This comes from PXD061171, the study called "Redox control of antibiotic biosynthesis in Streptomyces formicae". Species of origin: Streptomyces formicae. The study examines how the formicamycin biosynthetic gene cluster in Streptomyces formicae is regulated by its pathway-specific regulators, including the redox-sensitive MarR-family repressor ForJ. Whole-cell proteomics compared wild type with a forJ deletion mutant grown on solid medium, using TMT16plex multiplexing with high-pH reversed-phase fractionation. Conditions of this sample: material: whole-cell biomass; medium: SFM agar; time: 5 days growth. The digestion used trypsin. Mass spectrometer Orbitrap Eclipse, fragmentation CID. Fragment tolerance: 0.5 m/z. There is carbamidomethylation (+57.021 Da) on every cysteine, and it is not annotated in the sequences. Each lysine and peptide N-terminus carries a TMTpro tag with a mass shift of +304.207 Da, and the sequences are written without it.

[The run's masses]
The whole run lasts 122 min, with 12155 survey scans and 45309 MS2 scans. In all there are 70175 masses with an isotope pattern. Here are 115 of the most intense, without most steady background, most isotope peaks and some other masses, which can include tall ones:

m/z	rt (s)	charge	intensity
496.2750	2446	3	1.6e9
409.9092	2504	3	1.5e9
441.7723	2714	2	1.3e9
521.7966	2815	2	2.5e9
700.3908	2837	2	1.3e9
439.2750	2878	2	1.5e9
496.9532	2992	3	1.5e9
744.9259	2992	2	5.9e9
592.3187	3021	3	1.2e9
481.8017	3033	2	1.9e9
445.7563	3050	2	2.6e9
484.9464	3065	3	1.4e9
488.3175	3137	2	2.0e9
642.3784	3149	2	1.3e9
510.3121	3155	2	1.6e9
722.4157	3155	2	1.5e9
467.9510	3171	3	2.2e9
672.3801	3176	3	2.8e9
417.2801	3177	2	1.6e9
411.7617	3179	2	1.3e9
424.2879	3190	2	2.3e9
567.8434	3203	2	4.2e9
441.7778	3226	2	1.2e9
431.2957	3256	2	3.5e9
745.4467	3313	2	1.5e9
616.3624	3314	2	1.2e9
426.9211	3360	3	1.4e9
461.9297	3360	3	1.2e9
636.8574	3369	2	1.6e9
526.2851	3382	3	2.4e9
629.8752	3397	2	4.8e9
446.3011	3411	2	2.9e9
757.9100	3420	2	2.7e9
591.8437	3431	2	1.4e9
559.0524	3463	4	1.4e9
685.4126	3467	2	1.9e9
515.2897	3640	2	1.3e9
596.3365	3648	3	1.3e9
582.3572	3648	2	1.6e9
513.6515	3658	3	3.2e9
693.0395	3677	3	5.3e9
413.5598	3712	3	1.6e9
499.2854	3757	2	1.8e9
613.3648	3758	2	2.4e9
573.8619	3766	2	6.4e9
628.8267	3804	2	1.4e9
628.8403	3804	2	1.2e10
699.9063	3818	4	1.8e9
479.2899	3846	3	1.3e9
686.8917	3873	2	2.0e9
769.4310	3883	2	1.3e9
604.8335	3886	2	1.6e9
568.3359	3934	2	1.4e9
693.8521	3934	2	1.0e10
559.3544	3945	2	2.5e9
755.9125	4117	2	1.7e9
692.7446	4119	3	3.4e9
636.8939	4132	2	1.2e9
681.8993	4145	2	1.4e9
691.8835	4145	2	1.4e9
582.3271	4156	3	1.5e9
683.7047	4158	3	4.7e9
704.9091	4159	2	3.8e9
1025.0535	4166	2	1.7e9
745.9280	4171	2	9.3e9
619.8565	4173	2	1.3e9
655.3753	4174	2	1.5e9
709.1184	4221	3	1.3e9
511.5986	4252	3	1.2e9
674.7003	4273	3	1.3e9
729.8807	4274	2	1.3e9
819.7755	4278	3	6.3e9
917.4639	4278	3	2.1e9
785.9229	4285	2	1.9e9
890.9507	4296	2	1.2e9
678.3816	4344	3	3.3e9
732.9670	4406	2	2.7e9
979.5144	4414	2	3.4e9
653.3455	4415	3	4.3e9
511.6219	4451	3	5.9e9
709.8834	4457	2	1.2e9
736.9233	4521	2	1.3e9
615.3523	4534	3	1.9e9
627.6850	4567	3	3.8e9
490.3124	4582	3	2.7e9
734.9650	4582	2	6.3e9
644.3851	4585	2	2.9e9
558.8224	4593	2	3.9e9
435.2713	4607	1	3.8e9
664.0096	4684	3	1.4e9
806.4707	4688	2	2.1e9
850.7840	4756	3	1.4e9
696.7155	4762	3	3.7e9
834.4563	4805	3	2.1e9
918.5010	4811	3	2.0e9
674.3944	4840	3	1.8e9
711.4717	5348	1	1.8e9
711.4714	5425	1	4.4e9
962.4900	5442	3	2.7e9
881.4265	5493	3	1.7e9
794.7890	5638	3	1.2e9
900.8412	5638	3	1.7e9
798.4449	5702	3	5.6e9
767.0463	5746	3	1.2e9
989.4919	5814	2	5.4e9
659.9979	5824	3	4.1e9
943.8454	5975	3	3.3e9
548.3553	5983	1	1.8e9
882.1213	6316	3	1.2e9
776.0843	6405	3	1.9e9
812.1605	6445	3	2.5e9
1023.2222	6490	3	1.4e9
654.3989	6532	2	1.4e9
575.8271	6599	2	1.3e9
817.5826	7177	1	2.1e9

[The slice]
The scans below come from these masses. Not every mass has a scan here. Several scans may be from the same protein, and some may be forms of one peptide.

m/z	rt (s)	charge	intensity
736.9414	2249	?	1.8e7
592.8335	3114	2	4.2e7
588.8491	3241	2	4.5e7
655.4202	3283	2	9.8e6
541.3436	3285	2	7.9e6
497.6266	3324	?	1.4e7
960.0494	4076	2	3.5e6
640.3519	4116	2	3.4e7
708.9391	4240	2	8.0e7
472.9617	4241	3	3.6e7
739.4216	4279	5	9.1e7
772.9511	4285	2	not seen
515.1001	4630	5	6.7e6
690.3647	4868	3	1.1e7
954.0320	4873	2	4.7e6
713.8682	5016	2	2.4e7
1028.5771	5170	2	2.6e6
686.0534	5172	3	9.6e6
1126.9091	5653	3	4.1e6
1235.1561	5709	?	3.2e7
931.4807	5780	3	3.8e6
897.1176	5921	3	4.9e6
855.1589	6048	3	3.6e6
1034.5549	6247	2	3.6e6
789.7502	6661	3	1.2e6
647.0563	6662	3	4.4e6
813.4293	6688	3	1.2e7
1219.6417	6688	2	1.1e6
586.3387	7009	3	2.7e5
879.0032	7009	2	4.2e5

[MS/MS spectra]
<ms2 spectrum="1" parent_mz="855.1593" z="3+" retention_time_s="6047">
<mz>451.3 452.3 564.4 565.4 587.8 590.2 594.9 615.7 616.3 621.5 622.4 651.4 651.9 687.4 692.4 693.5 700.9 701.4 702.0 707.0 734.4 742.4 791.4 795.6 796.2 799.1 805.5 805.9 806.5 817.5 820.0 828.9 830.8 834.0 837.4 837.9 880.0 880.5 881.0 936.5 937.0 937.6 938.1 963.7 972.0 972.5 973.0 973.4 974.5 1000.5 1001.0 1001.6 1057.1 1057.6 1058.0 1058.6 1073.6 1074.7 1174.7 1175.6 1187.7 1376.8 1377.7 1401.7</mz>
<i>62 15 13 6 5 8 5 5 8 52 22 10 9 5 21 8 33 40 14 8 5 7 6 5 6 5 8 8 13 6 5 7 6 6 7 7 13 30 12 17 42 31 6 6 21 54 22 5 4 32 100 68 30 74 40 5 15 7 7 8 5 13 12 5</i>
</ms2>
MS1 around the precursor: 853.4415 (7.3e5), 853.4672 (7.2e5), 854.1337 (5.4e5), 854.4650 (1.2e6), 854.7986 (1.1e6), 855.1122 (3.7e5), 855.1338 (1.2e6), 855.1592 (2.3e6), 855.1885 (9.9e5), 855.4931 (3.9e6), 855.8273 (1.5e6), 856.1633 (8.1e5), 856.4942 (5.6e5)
What it could be:
#1 LVVDGDAVTSDPWVLAGIK: 99%
From: Large ribosomal subunit protein bL21 (rplU, A0A291Q7M9)
Peak assignments: 451.3 y1; 564.4 y2; 621.5 y3; 692.4 y4; 805.5 y5; 1187.7 y8; 651.9 y9^2; 795.6 y12^2; 616.3 b3; 1174.7 b9; 587.8 b9^2; 1376.8 b11; 880.5 b14^2; 936.5 b15^2; 972.5 b16^2; 1001.0 b17^2; 1057.6 b18^2; 1073.6 b8 or y18^2; 452.3 y1 isotope; 565.4 y2 isotope; 622.4 y3 isotope; 693.5 y4 isotope; 1377.7 b11 isotope

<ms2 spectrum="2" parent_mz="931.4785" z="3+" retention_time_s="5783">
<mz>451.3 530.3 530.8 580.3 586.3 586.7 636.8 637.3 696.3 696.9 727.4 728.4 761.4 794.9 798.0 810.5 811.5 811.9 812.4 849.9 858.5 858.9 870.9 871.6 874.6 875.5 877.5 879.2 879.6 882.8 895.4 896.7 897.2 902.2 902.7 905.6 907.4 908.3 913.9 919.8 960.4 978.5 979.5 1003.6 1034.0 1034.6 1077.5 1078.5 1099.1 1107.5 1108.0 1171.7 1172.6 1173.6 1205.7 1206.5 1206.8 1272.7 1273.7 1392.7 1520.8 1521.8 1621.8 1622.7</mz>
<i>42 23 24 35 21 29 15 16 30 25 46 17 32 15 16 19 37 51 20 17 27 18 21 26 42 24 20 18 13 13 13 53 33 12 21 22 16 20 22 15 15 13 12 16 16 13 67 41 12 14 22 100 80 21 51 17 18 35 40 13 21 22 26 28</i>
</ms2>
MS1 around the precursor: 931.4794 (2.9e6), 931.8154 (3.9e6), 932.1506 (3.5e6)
What it could be:
#1 DLEGSATVQWETPAEFFEK: 99%
From: Alpha-mannosidase (KY5_7387, A0A291QLT5)
Peak assignments: 451.3 y1; 580.3 y2; 727.4 y3; 874.6 y4; 1003.6 y5; 1171.7 y7; 586.3 y7^2; 1272.7 y8; 858.5 y11^2; 908.3 y12^2; 877.5 b6; 978.5 b7; 1077.5 b8; 1205.7 b9; 696.3 b10^2; 1520.8 b11; 1621.8 b12; 811.5 b12^2; 895.4 b14^2; 1034.0 b16^2; 960.4 b15^2 or b7-18; 728.4 y3 isotope; 875.5 y4 isotope; 1078.5 b8 isotope; 1172.6 y7 isotope; 1521.8 b11 isotope; 1622.7 b12 isotope

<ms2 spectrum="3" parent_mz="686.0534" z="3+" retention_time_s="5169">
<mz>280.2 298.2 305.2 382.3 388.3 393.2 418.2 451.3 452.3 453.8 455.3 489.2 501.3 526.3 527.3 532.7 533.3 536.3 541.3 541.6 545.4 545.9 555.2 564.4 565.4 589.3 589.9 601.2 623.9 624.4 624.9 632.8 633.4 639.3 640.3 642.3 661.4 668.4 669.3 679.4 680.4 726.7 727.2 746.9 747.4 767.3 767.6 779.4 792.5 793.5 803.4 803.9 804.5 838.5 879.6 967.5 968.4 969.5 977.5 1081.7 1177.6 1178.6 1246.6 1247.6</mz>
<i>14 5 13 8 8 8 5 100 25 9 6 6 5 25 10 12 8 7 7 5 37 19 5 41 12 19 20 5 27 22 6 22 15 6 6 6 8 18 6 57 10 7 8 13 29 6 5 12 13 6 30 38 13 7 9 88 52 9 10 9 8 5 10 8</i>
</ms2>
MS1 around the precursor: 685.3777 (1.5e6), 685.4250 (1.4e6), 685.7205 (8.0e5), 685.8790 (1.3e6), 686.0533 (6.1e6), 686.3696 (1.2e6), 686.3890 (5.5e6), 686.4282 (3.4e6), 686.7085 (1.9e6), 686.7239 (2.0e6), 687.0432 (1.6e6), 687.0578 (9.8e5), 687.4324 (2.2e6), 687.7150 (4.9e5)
What it could be:
#1 FEGEAEPLSIDLK: 99%
From: Lipoprotein (KY5_4934c, A0A291QEA5)
Peak assignments: 451.3 y1; 564.4 y2; 679.4 y3; 792.5 y4; 879.6 y5; 545.4 y7^2; 767.3 b4; 838.5 b5; 967.5 b6; 532.7 b7^2; 1177.6 b8; 589.3 b8^2; 632.8 b9^2; 746.9 b11^2; 661.4 y3-18; 1246.6 b9-18; 623.9 b9-18^2; 803.4 b12^2 or y12^2; 565.4 y2 isotope; 680.4 y3 isotope; 793.5 y4 isotope; 968.4 b6 isotope; 1178.6 b8 isotope; 1247.6 b9-18 isotope

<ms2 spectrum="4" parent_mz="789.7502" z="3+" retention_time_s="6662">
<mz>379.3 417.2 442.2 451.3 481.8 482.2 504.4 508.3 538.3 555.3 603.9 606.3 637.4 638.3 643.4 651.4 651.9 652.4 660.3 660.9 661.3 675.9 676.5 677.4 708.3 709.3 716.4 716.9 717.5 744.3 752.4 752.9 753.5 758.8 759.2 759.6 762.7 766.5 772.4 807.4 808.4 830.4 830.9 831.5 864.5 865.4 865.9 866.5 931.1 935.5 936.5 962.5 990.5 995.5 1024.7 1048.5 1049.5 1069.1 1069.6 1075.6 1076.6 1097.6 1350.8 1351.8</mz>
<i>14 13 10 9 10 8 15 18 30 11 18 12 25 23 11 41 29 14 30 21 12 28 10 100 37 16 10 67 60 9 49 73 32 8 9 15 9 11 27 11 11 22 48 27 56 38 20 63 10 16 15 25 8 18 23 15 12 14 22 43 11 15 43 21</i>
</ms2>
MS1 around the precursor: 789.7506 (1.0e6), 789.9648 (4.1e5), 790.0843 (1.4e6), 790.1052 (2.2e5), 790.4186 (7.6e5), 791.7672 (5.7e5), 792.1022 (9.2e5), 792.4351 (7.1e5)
What it could be:
#1 VADETAVDTLIAGVAEEFGR: 90%
From: 3-oxoacyl-[acyl-carrier protein] reductase (KY5_7981c, A0A291QMR7)
Peak assignments: 379.3 y3; 508.3 y4; 637.4 y5; 708.3 y6; 807.4 y7; 864.5 y8; 935.5 y9; 1048.5 y10; 990.5 b7; 660.3 b10^2; 716.9 b11^2; 752.4 b12^2; 830.9 b14^2; 865.9 b15^2; 651.4 b10-18^2; 709.3 y6 isotope; 865.4 y8 isotope; 1049.5 y10 isotope

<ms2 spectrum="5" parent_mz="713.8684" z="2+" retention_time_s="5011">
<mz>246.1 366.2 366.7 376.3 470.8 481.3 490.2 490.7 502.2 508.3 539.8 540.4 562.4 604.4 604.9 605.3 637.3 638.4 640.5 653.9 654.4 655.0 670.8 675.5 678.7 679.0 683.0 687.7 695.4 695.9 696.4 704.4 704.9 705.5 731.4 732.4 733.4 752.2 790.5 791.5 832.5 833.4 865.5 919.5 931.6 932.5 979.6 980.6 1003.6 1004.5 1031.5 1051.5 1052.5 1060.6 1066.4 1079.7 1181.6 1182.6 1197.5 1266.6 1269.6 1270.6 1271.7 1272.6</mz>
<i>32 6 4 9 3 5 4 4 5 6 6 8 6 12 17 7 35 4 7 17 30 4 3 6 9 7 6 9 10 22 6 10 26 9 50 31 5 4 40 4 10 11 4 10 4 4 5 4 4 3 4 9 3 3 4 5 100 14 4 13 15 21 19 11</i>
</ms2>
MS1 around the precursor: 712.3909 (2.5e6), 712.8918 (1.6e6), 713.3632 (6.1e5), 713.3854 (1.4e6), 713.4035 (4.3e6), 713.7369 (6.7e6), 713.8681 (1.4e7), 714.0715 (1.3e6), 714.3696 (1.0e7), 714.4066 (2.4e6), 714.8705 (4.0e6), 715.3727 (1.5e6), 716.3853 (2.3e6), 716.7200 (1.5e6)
What it could be:
#1 AWLDEFDAR: 99%
From: Uncharacterized protein (KY5_4364, A0A291QCN0)
Peak assignments: 246.1 y2; 508.3 y4; 637.3 y5; 752.2 y6; 865.5 y7; 1051.5 y8; 376.3 b1; 562.4 b2; 675.5 b3; 790.5 b4; 919.5 b5; 1066.4 b6; 1181.6 b7; 490.2 y4-18; 704.9 prec-18^2; 638.4 y5 isotope; 791.5 b4 isotope; 1052.5 y8 isotope; 1182.6 b7 isotope

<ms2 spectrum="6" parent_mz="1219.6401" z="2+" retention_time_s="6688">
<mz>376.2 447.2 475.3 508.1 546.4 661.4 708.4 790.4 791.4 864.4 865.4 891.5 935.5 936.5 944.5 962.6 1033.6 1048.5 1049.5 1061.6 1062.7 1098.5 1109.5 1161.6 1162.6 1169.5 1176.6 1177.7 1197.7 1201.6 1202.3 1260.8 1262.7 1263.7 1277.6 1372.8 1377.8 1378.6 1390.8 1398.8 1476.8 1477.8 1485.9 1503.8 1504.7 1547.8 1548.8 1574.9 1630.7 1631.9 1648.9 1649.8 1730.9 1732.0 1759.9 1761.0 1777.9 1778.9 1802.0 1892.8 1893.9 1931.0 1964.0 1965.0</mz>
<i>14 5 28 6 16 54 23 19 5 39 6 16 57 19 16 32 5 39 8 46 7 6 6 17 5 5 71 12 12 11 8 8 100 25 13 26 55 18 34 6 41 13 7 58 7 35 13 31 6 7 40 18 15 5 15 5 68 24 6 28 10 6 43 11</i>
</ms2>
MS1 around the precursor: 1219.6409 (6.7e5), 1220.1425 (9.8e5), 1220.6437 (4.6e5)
Compared with scan 4, this peptide measures about 71.04 Da heavier. Shared peaks include scan 4's y4, y6, y8, y9 and y10. Shifted by that mass: scan 4's b7 to 1061.6 (b8 here).
What it could be:
#1 AVADETAVDTLIAGVAEEFGR: 99%
From: 3-oxoacyl-[acyl-carrier protein] reductase (KY5_7981c, A0A291QMR7)
Peak assignments: 508.1 y4; 708.4 y6; 864.4 y8; 935.5 y9; 1048.5 y10; 1161.6 y11; 1262.7 y12; 1377.8 y13; 1476.8 y14; 1547.8 y15; 1648.9 y16; 1777.9 y17; 1892.8 y18; 1964.0 y19; 376.2 b1; 475.3 b2; 546.4 b3; 661.4 b4; 790.4 b5; 891.5 b6; 962.6 b7; 1061.6 b8; 1176.6 b9; 1277.6 b10; 1390.8 b11; 1503.8 b12; 1574.9 b13; 1730.9 b15; 1802.0 b16; 1931.0 b17; 1630.7 y16-18; 1759.9 y17-18; 944.5 b7-18; 1372.8 b11-18; 1485.9 b12-18; 1033.6 a8; 791.4 b5 isotope; 865.4 y8 isotope; 936.5 y9 isotope; 1049.5 y10 isotope; 1062.7 b8 isotope; 1162.6 y11 isotope; 1177.7 b9 isotope; 1263.7 y12 isotope; 1378.6 y13 isotope; 1477.8 y14 isotope; 1504.7 b12 isotope; 1548.8 y15 isotope; 1649.8 y16 isotope; 1732.0 b15 isotope; 1778.9 y17 isotope; 1893.9 y18 isotope; 1965.0 y19 isotope

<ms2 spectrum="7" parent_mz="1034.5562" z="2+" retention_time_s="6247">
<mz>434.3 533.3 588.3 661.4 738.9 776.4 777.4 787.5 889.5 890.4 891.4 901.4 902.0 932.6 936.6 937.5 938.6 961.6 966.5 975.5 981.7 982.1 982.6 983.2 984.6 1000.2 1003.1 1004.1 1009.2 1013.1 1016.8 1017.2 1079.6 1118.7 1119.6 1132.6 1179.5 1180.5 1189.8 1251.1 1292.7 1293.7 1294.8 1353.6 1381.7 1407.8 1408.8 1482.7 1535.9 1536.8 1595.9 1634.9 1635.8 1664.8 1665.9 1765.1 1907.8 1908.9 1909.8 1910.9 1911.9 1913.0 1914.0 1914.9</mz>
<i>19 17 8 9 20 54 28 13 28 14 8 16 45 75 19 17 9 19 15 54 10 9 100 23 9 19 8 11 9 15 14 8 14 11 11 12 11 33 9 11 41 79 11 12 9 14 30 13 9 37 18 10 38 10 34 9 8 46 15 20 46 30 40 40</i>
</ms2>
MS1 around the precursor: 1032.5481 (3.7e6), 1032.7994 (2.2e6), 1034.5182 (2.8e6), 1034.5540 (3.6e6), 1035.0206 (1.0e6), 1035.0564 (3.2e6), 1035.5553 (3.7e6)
What it could be:
#1 EVQDITQYAELWLR: 99%
From: Uncharacterized protein (KY5_4364, A0A291QCN0)
Peak assignments: 787.5 y6; 1179.5 y9; 1292.7 y10; 1407.8 y11; 1535.9 y12; 1634.9 y13; 434.3 b1; 533.3 b2; 661.4 b3; 776.4 b4; 889.5 b5; 1118.7 b7; 777.4 b4 isotope; 890.4 b5 isotope

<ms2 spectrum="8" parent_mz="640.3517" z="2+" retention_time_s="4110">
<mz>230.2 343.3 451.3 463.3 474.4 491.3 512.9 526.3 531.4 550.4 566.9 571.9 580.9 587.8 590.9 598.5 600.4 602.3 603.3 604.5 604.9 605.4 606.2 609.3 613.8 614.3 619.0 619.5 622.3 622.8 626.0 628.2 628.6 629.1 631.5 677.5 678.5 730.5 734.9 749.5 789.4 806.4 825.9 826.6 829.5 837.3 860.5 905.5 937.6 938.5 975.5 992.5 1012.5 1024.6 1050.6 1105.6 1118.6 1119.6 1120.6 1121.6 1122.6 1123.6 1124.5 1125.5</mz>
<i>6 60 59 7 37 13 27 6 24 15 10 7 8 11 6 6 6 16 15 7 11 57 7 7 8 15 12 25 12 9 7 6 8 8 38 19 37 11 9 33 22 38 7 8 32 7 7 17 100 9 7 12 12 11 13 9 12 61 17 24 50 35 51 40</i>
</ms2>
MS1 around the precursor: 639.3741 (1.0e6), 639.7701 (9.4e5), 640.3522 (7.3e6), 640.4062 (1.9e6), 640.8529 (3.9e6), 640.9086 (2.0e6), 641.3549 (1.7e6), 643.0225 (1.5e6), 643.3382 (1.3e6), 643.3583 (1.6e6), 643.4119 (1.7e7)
What it could be:
#1 WGEEVSLR: 90%
From: Mini-circle protein (KY5_7656c, A0A291QMG2)
Peak assignments: 474.4 y4; 603.3 y5; 789.4 y7; 491.3 b1; 806.4 b4; 905.5 b5; 992.5 b6; 1105.6 b7; 463.3 a1; 631.5 prec-18^2; 604.5 y5 isotope

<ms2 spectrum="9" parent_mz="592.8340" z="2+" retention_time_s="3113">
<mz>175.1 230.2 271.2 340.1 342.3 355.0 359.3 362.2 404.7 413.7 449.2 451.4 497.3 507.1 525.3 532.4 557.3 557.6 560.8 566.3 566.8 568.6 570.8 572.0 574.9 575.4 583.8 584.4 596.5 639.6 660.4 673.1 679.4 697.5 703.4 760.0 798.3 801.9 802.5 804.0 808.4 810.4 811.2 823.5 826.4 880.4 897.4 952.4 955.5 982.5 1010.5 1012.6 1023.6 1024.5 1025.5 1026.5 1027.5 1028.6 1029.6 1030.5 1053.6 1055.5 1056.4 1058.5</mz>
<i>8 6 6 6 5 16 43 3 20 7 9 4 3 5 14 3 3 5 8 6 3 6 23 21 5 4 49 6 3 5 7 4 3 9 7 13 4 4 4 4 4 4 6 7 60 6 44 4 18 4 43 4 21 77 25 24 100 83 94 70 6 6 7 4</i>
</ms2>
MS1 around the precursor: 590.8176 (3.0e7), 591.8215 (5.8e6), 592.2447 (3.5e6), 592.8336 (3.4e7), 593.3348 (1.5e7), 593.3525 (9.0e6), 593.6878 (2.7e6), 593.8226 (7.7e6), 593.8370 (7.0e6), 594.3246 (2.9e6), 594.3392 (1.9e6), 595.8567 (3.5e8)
What it could be:
#1 GYATEALR: 99%
From: N-acetyltransferase domain-containing protein (KY5_3653, A0A291QAF4)
Peak assignments: 175.1 y1; 359.3 y3; 660.4 y6; 823.5 y7; 362.2 b1; 525.3 b2; 596.5 b3; 697.5 b4; 826.4 b5; 897.4 b6; 1010.5 b7; 271.2 y2-17; 342.3 y3-17; 679.4 b4-18; 808.4 b5-18; 497.3 a2; 583.8 prec-18^2

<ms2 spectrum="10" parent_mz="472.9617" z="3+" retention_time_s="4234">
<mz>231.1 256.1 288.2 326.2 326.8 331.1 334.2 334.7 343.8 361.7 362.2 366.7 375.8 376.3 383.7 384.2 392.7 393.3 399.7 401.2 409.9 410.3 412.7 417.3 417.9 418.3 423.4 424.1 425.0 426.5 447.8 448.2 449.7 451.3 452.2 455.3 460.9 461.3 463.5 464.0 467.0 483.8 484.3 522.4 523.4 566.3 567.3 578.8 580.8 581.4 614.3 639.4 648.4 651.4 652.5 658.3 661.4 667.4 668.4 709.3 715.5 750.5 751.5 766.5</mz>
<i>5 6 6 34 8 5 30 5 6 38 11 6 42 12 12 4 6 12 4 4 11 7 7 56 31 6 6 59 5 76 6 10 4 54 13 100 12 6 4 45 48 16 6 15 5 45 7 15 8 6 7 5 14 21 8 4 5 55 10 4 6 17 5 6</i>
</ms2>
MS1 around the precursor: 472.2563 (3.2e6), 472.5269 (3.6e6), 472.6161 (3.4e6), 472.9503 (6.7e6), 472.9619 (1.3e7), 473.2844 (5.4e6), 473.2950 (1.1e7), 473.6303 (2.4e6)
What it could be:
#1 FSIGGSLK: 95%
From: 1-acyl-sn-glycerol-3-phosphate acyltransferase (J4032_26900, A0ABY3WUY4)
Peak assignments: 451.3 y1; 651.4 y3; 326.2 y3^2; 709.3 b4; 766.5 b5; 424.1 a1; 383.7 b5^2 or y5^2; 483.8 b7^2 or y7^2; 467.0 prec-18^3

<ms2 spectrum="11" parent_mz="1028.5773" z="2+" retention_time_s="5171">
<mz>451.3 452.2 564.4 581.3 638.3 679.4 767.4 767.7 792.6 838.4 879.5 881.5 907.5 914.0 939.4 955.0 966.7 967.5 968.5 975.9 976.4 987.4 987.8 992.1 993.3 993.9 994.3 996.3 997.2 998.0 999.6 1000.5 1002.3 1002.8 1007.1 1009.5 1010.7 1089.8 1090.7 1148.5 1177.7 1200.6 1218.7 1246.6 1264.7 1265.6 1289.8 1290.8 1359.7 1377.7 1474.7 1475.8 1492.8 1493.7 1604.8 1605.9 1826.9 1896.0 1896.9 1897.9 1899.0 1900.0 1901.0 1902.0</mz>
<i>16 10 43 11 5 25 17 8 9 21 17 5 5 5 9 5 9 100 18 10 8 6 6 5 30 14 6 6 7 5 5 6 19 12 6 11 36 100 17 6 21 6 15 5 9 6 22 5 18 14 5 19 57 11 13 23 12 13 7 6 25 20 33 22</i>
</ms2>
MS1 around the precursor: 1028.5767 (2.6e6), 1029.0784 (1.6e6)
Same neutral mass as scan 3, in a different charge state and at about the same time. Recurring here: that scan's b5, b6, b8, y1, y2, y3, y4 and y5.
What it could be:
#1 FEGEAEPLSIDLK: 99%
From: Lipoprotein (KY5_4934c, A0A291QEA5)
Peak assignments: 451.3 y1; 564.4 y2; 679.4 y3; 792.6 y4; 879.5 y5; 1089.8 y7; 1218.7 y8; 1289.8 y9; 1475.8 y11; 1604.8 y12; 452.2 b1; 581.3 b2; 638.3 b3; 767.4 b4; 838.4 b5; 967.5 b6; 1177.7 b8; 1264.7 b9; 1377.7 b10; 1492.8 b11; 1605.9 b12; 1200.6 y8-18; 1246.6 b9-18; 1359.7 b10-18; 1474.7 b11-18; 968.5 b6 isotope; 1090.7 y7 isotope; 1265.6 b9 isotope; 1290.8 y9 isotope; 1493.7 b11 isotope

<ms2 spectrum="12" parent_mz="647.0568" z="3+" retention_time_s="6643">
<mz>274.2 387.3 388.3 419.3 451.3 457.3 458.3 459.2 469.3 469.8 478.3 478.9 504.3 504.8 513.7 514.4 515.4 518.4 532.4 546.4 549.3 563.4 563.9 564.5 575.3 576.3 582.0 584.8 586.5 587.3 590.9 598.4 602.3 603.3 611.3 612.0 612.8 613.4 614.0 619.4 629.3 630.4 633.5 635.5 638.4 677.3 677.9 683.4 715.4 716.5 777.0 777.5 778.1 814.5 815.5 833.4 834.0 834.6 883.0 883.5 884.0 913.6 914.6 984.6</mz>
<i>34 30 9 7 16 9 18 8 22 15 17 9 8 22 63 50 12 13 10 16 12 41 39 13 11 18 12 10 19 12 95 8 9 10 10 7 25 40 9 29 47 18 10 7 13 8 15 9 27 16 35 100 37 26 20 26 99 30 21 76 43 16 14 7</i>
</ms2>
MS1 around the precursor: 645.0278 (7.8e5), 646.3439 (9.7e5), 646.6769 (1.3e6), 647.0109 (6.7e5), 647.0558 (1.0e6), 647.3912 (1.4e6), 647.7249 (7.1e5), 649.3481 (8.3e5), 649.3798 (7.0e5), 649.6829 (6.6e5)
What it could be:
#1 PIPETLAVVEQALVR: 99%
From: Lipoprotein (KY5_4934c, A0A291QEA5)
Peak assignments: 274.2 y2; 387.3 y3; 458.3 y4; 586.5 y5; 715.4 y6; 814.5 y7; 913.6 y8; 457.3 y8^2; 984.6 y9; 549.3 y10^2; 513.7 b7^2; 563.4 b8^2; 612.8 b9^2; 677.3 b10^2; 777.0 b12^2; 834.0 b13^2; 883.5 b14^2; 388.3 y3 isotope; 716.5 y6 isotope

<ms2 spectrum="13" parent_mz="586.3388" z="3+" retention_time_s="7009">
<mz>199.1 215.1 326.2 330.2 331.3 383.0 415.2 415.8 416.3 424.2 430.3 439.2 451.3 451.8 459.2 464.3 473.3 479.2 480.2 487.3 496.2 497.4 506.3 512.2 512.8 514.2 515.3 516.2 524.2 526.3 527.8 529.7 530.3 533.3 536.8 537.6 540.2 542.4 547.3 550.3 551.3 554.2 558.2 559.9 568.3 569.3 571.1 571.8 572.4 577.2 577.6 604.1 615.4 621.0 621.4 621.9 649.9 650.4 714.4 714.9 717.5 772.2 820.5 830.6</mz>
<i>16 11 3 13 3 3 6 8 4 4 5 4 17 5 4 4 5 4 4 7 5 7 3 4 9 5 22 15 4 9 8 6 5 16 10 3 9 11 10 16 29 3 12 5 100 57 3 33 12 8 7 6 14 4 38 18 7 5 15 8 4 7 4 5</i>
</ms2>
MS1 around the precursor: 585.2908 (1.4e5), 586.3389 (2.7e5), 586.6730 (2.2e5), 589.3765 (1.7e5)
What it could be:
#1 ILDAIAQLVGEDPV: 90%
From: Uncharacterized protein (KY5_4364, A0A291QCN0)
Peak assignments: 215.1 y2; 330.2 y3; 459.2 y4; 615.4 y6; 717.5 b4; 830.6 b5; 515.3 b7^2; 571.8 b8^2; 621.4 b9^2; 714.4 b11^2

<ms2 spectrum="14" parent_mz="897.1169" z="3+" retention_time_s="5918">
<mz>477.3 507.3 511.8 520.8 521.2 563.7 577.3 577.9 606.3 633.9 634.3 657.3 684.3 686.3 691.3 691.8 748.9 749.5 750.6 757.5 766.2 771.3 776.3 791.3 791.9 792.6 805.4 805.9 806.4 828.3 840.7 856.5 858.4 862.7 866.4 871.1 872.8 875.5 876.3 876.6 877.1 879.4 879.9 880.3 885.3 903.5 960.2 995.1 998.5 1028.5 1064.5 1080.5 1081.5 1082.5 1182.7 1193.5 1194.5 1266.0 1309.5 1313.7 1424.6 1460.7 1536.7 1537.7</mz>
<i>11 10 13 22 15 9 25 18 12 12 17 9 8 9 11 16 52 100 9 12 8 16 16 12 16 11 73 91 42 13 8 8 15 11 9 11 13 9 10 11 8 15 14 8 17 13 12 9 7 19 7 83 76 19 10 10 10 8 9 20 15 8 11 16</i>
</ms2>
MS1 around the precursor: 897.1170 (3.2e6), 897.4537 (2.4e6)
What it could be:
#1 GDEPLSHILDDIPVLSGNGEHNG: 99%
From: RdlB protein (KY5_2866c, A0A291Q8X5)
Peak assignments: 684.3 y7; 771.3 y8; 1080.5 y11; 1193.5 y12; 1536.7 y15; 477.3 b2; 606.3 b3; 520.8 b7^2; 577.3 b8^2; 633.9 b9^2; 691.3 b10^2; 748.9 b11^2; 805.4 b12^2; 960.2 b15^2; 875.5 a6; 866.4 y9-18 or b22-18^3; 903.5 b6 or b14^2

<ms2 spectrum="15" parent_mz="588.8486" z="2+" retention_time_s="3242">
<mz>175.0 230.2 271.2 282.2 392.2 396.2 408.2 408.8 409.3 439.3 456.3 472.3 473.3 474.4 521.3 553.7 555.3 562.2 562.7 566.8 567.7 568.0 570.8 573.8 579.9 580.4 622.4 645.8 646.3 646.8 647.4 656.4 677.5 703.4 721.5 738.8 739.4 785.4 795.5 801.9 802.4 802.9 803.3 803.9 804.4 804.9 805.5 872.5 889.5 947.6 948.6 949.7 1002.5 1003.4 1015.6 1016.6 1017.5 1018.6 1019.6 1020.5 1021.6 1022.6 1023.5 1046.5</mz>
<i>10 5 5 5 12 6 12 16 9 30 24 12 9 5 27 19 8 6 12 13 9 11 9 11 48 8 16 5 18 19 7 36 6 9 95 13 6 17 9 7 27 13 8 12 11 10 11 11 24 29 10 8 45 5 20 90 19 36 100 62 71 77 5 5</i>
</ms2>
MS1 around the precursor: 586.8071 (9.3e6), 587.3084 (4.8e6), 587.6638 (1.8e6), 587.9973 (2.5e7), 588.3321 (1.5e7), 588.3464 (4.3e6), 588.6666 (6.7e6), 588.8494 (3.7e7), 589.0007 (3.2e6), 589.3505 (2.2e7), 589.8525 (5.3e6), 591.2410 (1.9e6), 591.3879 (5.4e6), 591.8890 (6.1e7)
What it could be:
#1 SETVPALR: 99%
From: Uncharacterized protein (KY5_4364, A0A291QCN0)
Peak assignments: 175.0 y1; 456.3 y4; 555.3 y5; 656.4 y6; 785.4 y7; 392.2 b1; 521.3 b2; 622.4 b3; 721.5 b4; 889.5 b6; 1002.5 b7; 271.2 y2-17; 439.3 y4-17; 703.4 b4-18; 579.9 prec-18^2; 1003.4 b7 isotope

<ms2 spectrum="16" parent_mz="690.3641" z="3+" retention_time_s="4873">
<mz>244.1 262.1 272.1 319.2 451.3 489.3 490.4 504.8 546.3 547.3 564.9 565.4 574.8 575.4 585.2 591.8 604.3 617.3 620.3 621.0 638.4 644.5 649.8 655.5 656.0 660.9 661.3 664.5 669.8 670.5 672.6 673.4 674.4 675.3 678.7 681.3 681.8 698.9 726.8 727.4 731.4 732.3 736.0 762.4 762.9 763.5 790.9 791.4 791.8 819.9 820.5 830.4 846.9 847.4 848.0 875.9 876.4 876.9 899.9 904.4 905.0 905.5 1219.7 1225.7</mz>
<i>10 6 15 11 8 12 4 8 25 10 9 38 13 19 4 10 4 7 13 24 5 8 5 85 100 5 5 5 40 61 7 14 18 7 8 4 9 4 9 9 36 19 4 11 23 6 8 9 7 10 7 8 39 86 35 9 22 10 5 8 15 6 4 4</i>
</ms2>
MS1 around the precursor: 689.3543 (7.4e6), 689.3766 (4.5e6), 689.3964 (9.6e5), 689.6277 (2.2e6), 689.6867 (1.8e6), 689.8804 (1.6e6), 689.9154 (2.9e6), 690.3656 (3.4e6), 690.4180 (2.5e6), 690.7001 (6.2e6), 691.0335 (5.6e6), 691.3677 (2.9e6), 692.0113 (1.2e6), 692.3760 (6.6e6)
What it could be:
#1 FIASDLGCAVGGAGGIGSR: 99%
From: Uncharacterized protein (KY5_4364, A0A291QCN0)
Peak assignments: 262.1 y2; 319.2 y3; 489.3 y5; 546.3 y6; 617.3 y7; 674.4 y8; 731.4 y9; 830.4 y10; 451.3 y11^2; 565.4 b2; 504.8 b7^2; 620.3 b9^2; 669.8 b10^2; 726.8 b12^2; 762.4 b13^2; 790.9 b14^2; 819.9 b15^2; 876.4 b16^2; 904.4 b17^2; 244.1 y2-18; 820.5 b5-18; 660.9 b10-18^2; 490.4 y5 isotope; 547.3 y6 isotope; 675.3 y8 isotope; 732.3 y9 isotope

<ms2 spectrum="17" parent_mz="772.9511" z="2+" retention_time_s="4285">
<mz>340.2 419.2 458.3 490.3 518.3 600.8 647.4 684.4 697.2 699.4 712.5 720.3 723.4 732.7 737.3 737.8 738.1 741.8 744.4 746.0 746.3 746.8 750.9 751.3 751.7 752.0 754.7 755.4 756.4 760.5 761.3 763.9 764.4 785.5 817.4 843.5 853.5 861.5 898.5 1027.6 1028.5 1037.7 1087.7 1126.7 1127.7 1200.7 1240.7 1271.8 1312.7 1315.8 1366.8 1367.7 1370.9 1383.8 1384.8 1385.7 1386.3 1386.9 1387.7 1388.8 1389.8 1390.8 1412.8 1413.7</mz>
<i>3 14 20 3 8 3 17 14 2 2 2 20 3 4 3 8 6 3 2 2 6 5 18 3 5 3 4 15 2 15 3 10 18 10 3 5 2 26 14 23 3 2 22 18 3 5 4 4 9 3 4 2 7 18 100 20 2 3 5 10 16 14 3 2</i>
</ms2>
What it could be: not identified

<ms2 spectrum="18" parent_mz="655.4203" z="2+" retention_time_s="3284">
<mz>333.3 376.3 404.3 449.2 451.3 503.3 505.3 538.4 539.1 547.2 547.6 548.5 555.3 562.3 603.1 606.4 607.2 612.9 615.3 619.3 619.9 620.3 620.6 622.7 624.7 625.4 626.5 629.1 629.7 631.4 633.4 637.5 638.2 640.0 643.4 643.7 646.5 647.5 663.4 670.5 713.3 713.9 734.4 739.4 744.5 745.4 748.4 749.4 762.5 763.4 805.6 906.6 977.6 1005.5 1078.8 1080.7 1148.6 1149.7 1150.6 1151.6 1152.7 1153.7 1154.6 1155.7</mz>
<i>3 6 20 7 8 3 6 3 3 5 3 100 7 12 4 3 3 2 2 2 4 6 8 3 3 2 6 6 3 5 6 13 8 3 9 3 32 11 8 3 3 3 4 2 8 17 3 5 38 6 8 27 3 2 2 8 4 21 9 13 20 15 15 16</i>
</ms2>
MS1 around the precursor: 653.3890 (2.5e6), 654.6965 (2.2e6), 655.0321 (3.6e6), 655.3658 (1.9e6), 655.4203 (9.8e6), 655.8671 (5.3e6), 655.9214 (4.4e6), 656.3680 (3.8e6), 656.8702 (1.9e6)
What it could be:
#1 VTGTVPK: 99%
From: Alpha-mannosidase (KY5_7387, A0A291QLT5)
Peak assignments: 451.3 y1; 548.5 y2; 647.5 y3; 805.6 y5; 906.6 y6; 404.3 b1; 505.3 b2; 562.3 b3; 663.4 b4; 762.5 b5; 744.5 b5-18; 376.3 a1; 646.5 prec-18^2; 763.4 b5 isotope

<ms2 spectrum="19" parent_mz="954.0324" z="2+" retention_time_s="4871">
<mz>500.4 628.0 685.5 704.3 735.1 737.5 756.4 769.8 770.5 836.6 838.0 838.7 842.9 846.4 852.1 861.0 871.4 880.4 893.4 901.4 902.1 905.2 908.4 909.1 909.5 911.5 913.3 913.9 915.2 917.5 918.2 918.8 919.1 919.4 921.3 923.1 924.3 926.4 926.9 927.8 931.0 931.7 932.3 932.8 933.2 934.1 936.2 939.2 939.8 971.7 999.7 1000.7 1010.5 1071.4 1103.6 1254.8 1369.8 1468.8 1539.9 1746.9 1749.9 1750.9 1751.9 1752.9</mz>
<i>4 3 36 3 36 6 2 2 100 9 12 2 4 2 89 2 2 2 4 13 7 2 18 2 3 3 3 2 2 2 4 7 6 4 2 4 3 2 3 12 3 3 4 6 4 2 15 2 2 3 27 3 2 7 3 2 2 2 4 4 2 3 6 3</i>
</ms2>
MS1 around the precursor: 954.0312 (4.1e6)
What it could be: no reliable match

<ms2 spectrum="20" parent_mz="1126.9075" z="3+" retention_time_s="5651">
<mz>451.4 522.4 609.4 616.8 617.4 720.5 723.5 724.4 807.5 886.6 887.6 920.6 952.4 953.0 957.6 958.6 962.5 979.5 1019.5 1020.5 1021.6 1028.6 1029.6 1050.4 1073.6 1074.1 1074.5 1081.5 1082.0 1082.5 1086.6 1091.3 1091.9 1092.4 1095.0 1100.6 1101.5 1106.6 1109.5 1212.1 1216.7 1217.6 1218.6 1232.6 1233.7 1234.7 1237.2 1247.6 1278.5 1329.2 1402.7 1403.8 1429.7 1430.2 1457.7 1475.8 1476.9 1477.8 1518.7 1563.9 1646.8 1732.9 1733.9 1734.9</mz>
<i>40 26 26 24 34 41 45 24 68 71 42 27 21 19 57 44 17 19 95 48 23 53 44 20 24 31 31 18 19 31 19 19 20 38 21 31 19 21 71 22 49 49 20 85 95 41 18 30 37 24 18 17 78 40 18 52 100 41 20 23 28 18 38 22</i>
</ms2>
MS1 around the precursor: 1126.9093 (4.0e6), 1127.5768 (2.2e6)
What it could be:
#1 EVGGCIVNVGSVSGLGADWGMAAYN(+0.98)SAK: 40%
#2 EVGGCIVNVGSVSGLGADWGMAAYNSAK via the M+1 peak: 35%
#3 another sequence or form: 25%
From: 3-oxoacyl-[acyl-carrier protein] reductase (KY5_7981c, A0A291QMR7), if the peptide is right
Peak assignments for the leading candidate: 451.4 y1; 522.4 y2; 609.4 y3; 724.4 y4; 958.6 y6; 1029.6 y7; 1217.6 y9; 1403.8 y10; 1518.7 y11; 1646.8 y13; 952.4 y16^2; 1074.1 y19^2; 807.5 b5; 920.6 b6; 1019.5 b7; 1232.6 b9; 1475.8 b12; 1732.9 b15; 1082.0 b19^2; 886.6 b16-18^2; 979.5 b18-18^2; 1020.5 b7 isotope; 1218.6 y9 isotope

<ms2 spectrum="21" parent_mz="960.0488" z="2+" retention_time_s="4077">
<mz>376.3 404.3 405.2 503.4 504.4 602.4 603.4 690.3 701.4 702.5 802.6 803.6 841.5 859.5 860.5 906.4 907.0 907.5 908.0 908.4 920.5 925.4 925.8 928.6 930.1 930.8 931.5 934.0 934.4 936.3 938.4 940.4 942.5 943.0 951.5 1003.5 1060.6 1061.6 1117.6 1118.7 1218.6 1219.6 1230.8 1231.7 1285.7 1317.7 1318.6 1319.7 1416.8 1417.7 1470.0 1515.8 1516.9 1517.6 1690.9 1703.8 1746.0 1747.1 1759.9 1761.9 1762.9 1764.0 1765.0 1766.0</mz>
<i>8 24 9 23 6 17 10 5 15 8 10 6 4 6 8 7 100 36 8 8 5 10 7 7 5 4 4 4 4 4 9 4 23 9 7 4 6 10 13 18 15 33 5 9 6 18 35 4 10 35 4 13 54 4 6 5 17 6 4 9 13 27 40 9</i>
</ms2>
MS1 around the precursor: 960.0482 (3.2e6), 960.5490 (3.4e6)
What it could be:
#1 VVVVTGGGSGIGAATVDR: 99%
From: 3-oxoacyl-[acyl-carrier protein] reductase (KY5_7981c, A0A291QMR7)
Peak assignments: 1003.5 y11; 1218.6 y14; 1317.7 y15; 1416.8 y16; 1515.8 y17; 404.3 b1; 503.4 b2; 602.4 b3; 701.4 b4; 802.6 b5; 1230.8 b11; 928.6 y10-18; 376.3 a1; 1117.6 b10 or y13; 405.2 b1 isotope; 504.4 b2 isotope; 702.5 b4 isotope; 803.6 b5 isotope

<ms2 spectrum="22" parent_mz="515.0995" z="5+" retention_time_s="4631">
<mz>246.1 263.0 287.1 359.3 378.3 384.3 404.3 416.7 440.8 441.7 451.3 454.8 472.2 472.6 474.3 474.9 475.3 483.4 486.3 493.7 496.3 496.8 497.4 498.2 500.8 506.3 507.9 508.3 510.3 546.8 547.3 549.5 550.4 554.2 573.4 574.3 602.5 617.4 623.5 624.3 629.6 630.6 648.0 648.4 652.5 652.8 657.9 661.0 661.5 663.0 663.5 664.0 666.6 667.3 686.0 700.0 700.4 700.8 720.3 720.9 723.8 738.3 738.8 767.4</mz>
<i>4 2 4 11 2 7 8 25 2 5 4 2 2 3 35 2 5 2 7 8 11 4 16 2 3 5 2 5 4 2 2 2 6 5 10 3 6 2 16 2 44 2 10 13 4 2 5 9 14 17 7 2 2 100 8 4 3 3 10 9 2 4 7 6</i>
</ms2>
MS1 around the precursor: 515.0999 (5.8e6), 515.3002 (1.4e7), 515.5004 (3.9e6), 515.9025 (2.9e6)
What it could be:
#1 VLLHDHLDGGLRPGTIVDLAR: 99%
From: Adenosine deaminase (add, A0A291QEQ8)
Peak assignments: 246.1 y2; 359.3 y3; 474.3 y4; 573.4 y5; 663.0 y13^2; 720.3 y14^2; 648.4 y18^3; 686.0 y19^3; 404.3 b1; 767.4 b4; 629.6 b15^3; 667.3 b16^3; 574.3 y5 isotope

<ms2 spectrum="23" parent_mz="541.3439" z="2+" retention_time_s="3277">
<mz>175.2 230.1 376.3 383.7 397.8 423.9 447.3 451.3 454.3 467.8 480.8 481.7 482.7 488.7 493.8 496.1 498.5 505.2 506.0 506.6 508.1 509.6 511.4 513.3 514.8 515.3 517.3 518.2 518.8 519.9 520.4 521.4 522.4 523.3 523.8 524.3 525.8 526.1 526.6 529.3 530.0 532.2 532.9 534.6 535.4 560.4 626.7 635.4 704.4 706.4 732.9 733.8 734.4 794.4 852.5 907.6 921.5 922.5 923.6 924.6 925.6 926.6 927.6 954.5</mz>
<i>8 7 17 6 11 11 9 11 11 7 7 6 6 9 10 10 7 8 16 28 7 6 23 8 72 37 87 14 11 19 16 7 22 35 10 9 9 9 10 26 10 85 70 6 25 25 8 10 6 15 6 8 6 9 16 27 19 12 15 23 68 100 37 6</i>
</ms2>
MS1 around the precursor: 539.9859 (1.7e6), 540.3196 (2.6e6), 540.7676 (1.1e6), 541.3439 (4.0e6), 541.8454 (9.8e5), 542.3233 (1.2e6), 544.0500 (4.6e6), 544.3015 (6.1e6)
What it could be:
#1 AALPHLR: 95%
From: 3-oxoacyl-[acyl-carrier protein] reductase (KY5_7981c, A0A291QMR7)
Peak assignments: 175.2 y1; 522.4 y4; 635.4 y5; 706.4 y6; 376.3 b1; 447.3 b2; 560.4 b3; 794.4 b5; 907.6 b6; 532.2 prec-18^2

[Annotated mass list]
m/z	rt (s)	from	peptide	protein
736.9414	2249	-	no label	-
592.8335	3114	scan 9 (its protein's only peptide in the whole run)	GYATEALR	N-acetyltransferase domain-containing protein (A0A291QAF4) (rests on one peptide)
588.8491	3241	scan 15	SETVPALR	Uncharacterized protein (A0A291QCN0)
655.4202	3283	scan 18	VTGTVPK	Alpha-mannosidase (A0A291QLT5)
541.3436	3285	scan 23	AALPHLR	3-oxoacyl-[acyl-carrier protein] reductase (A0A291QMR7)
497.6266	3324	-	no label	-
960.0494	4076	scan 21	VVVVTGGGSGIGAATVDR	3-oxoacyl-[acyl-carrier protein] reductase (A0A291QMR7)
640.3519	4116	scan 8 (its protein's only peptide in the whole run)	WGEEVSLR	Mini-circle protein (A0A291QMG2) (rests on one peptide)
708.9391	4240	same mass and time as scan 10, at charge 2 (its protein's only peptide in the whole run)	FSIGGSLK	1-acyl-sn-glycerol-3-phosphate acyltransferase (A0ABY3WUY4) (rests on one peptide)
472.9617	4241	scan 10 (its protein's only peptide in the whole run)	FSIGGSLK	1-acyl-sn-glycerol-3-phosphate acyltransferase (A0ABY3WUY4) (rests on one peptide)
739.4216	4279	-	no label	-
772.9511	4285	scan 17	no label	-
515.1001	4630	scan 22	VLLHDHLDGGLRPGTIVDLAR	add
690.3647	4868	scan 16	FIASDLGCAVGGAGGIGSR	Uncharacterized protein (A0A291QCN0)
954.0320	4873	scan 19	no label	-
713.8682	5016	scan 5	AWLDEFDAR	Uncharacterized protein (A0A291QCN0)
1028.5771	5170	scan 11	FEGEAEPLSIDLK	Lipoprotein (A0A291QEA5)
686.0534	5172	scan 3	FEGEAEPLSIDLK	Lipoprotein (A0A291QEA5)
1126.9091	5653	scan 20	EVGGCIVNVGSVSGLGADWGMAAYN(+0.98)SAK (only a guess)	3-oxoacyl-[acyl-carrier protein] reductase (A0A291QMR7), if the peptide is right
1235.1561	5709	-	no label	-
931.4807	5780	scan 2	DLEGSATVQWETPAEFFEK	Alpha-mannosidase (A0A291QLT5)
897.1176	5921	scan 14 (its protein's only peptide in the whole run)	GDEPLSHILDDIPVLSGNGEHNG	RdlB protein (A0A291Q8X5) (rests on one peptide)
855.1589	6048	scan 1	LVVDGDAVTSDPWVLAGIK	rplU
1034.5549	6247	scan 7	EVQDITQYAELWLR	Uncharacterized protein (A0A291QCN0)
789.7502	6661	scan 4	VADETAVDTLIAGVAEEFGR	3-oxoacyl-[acyl-carrier protein] reductase (A0A291QMR7)
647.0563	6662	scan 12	PIPETLAVVEQALVR	Lipoprotein (A0A291QEA5)
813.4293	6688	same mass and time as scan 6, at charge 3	AVADETAVDTLIAGVAEEFGR	3-oxoacyl-[acyl-carrier protein] reductase (A0A291QMR7)
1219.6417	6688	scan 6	AVADETAVDTLIAGVAEEFGR	3-oxoacyl-[acyl-carrier protein] reductase (A0A291QMR7)
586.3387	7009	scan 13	ILDAIAQLVGEDPV	Uncharacterized protein (A0A291QCN0)
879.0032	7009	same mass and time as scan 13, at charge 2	ILDAIAQLVGEDPV	Uncharacterized protein (A0A291QCN0)

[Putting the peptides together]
- Scans 2 and 18: 2 peptides of Alpha-mannosidase (KY5_7387, A0A291QLT5). These scans cover residues 73-79 and 483-501 of its 1005 residues.
- Scans 3, 11 and 12: 2 peptides of Lipoprotein (KY5_4934c, A0A291QEA5). These scans cover residues 51-65 and 121-133 of its 157 residues.
- Scans 4, 6, 21 and 23: 4 peptides of 3-oxoacyl-[acyl-carrier protein] reductase (KY5_7981c, A0A291QMR7). These scans cover residues 10-27, 64-84 and 125-131 of its 257 residues. Scan 20 may belong here too.
- Scans 5, 7, 13, 15 and 16: 5 peptides of Uncharacterized protein (KY5_4364, A0A291QCN0). These scans cover residues 52-59, 125-143, 313-326, 344-352 and 470-483 of its 507 residues.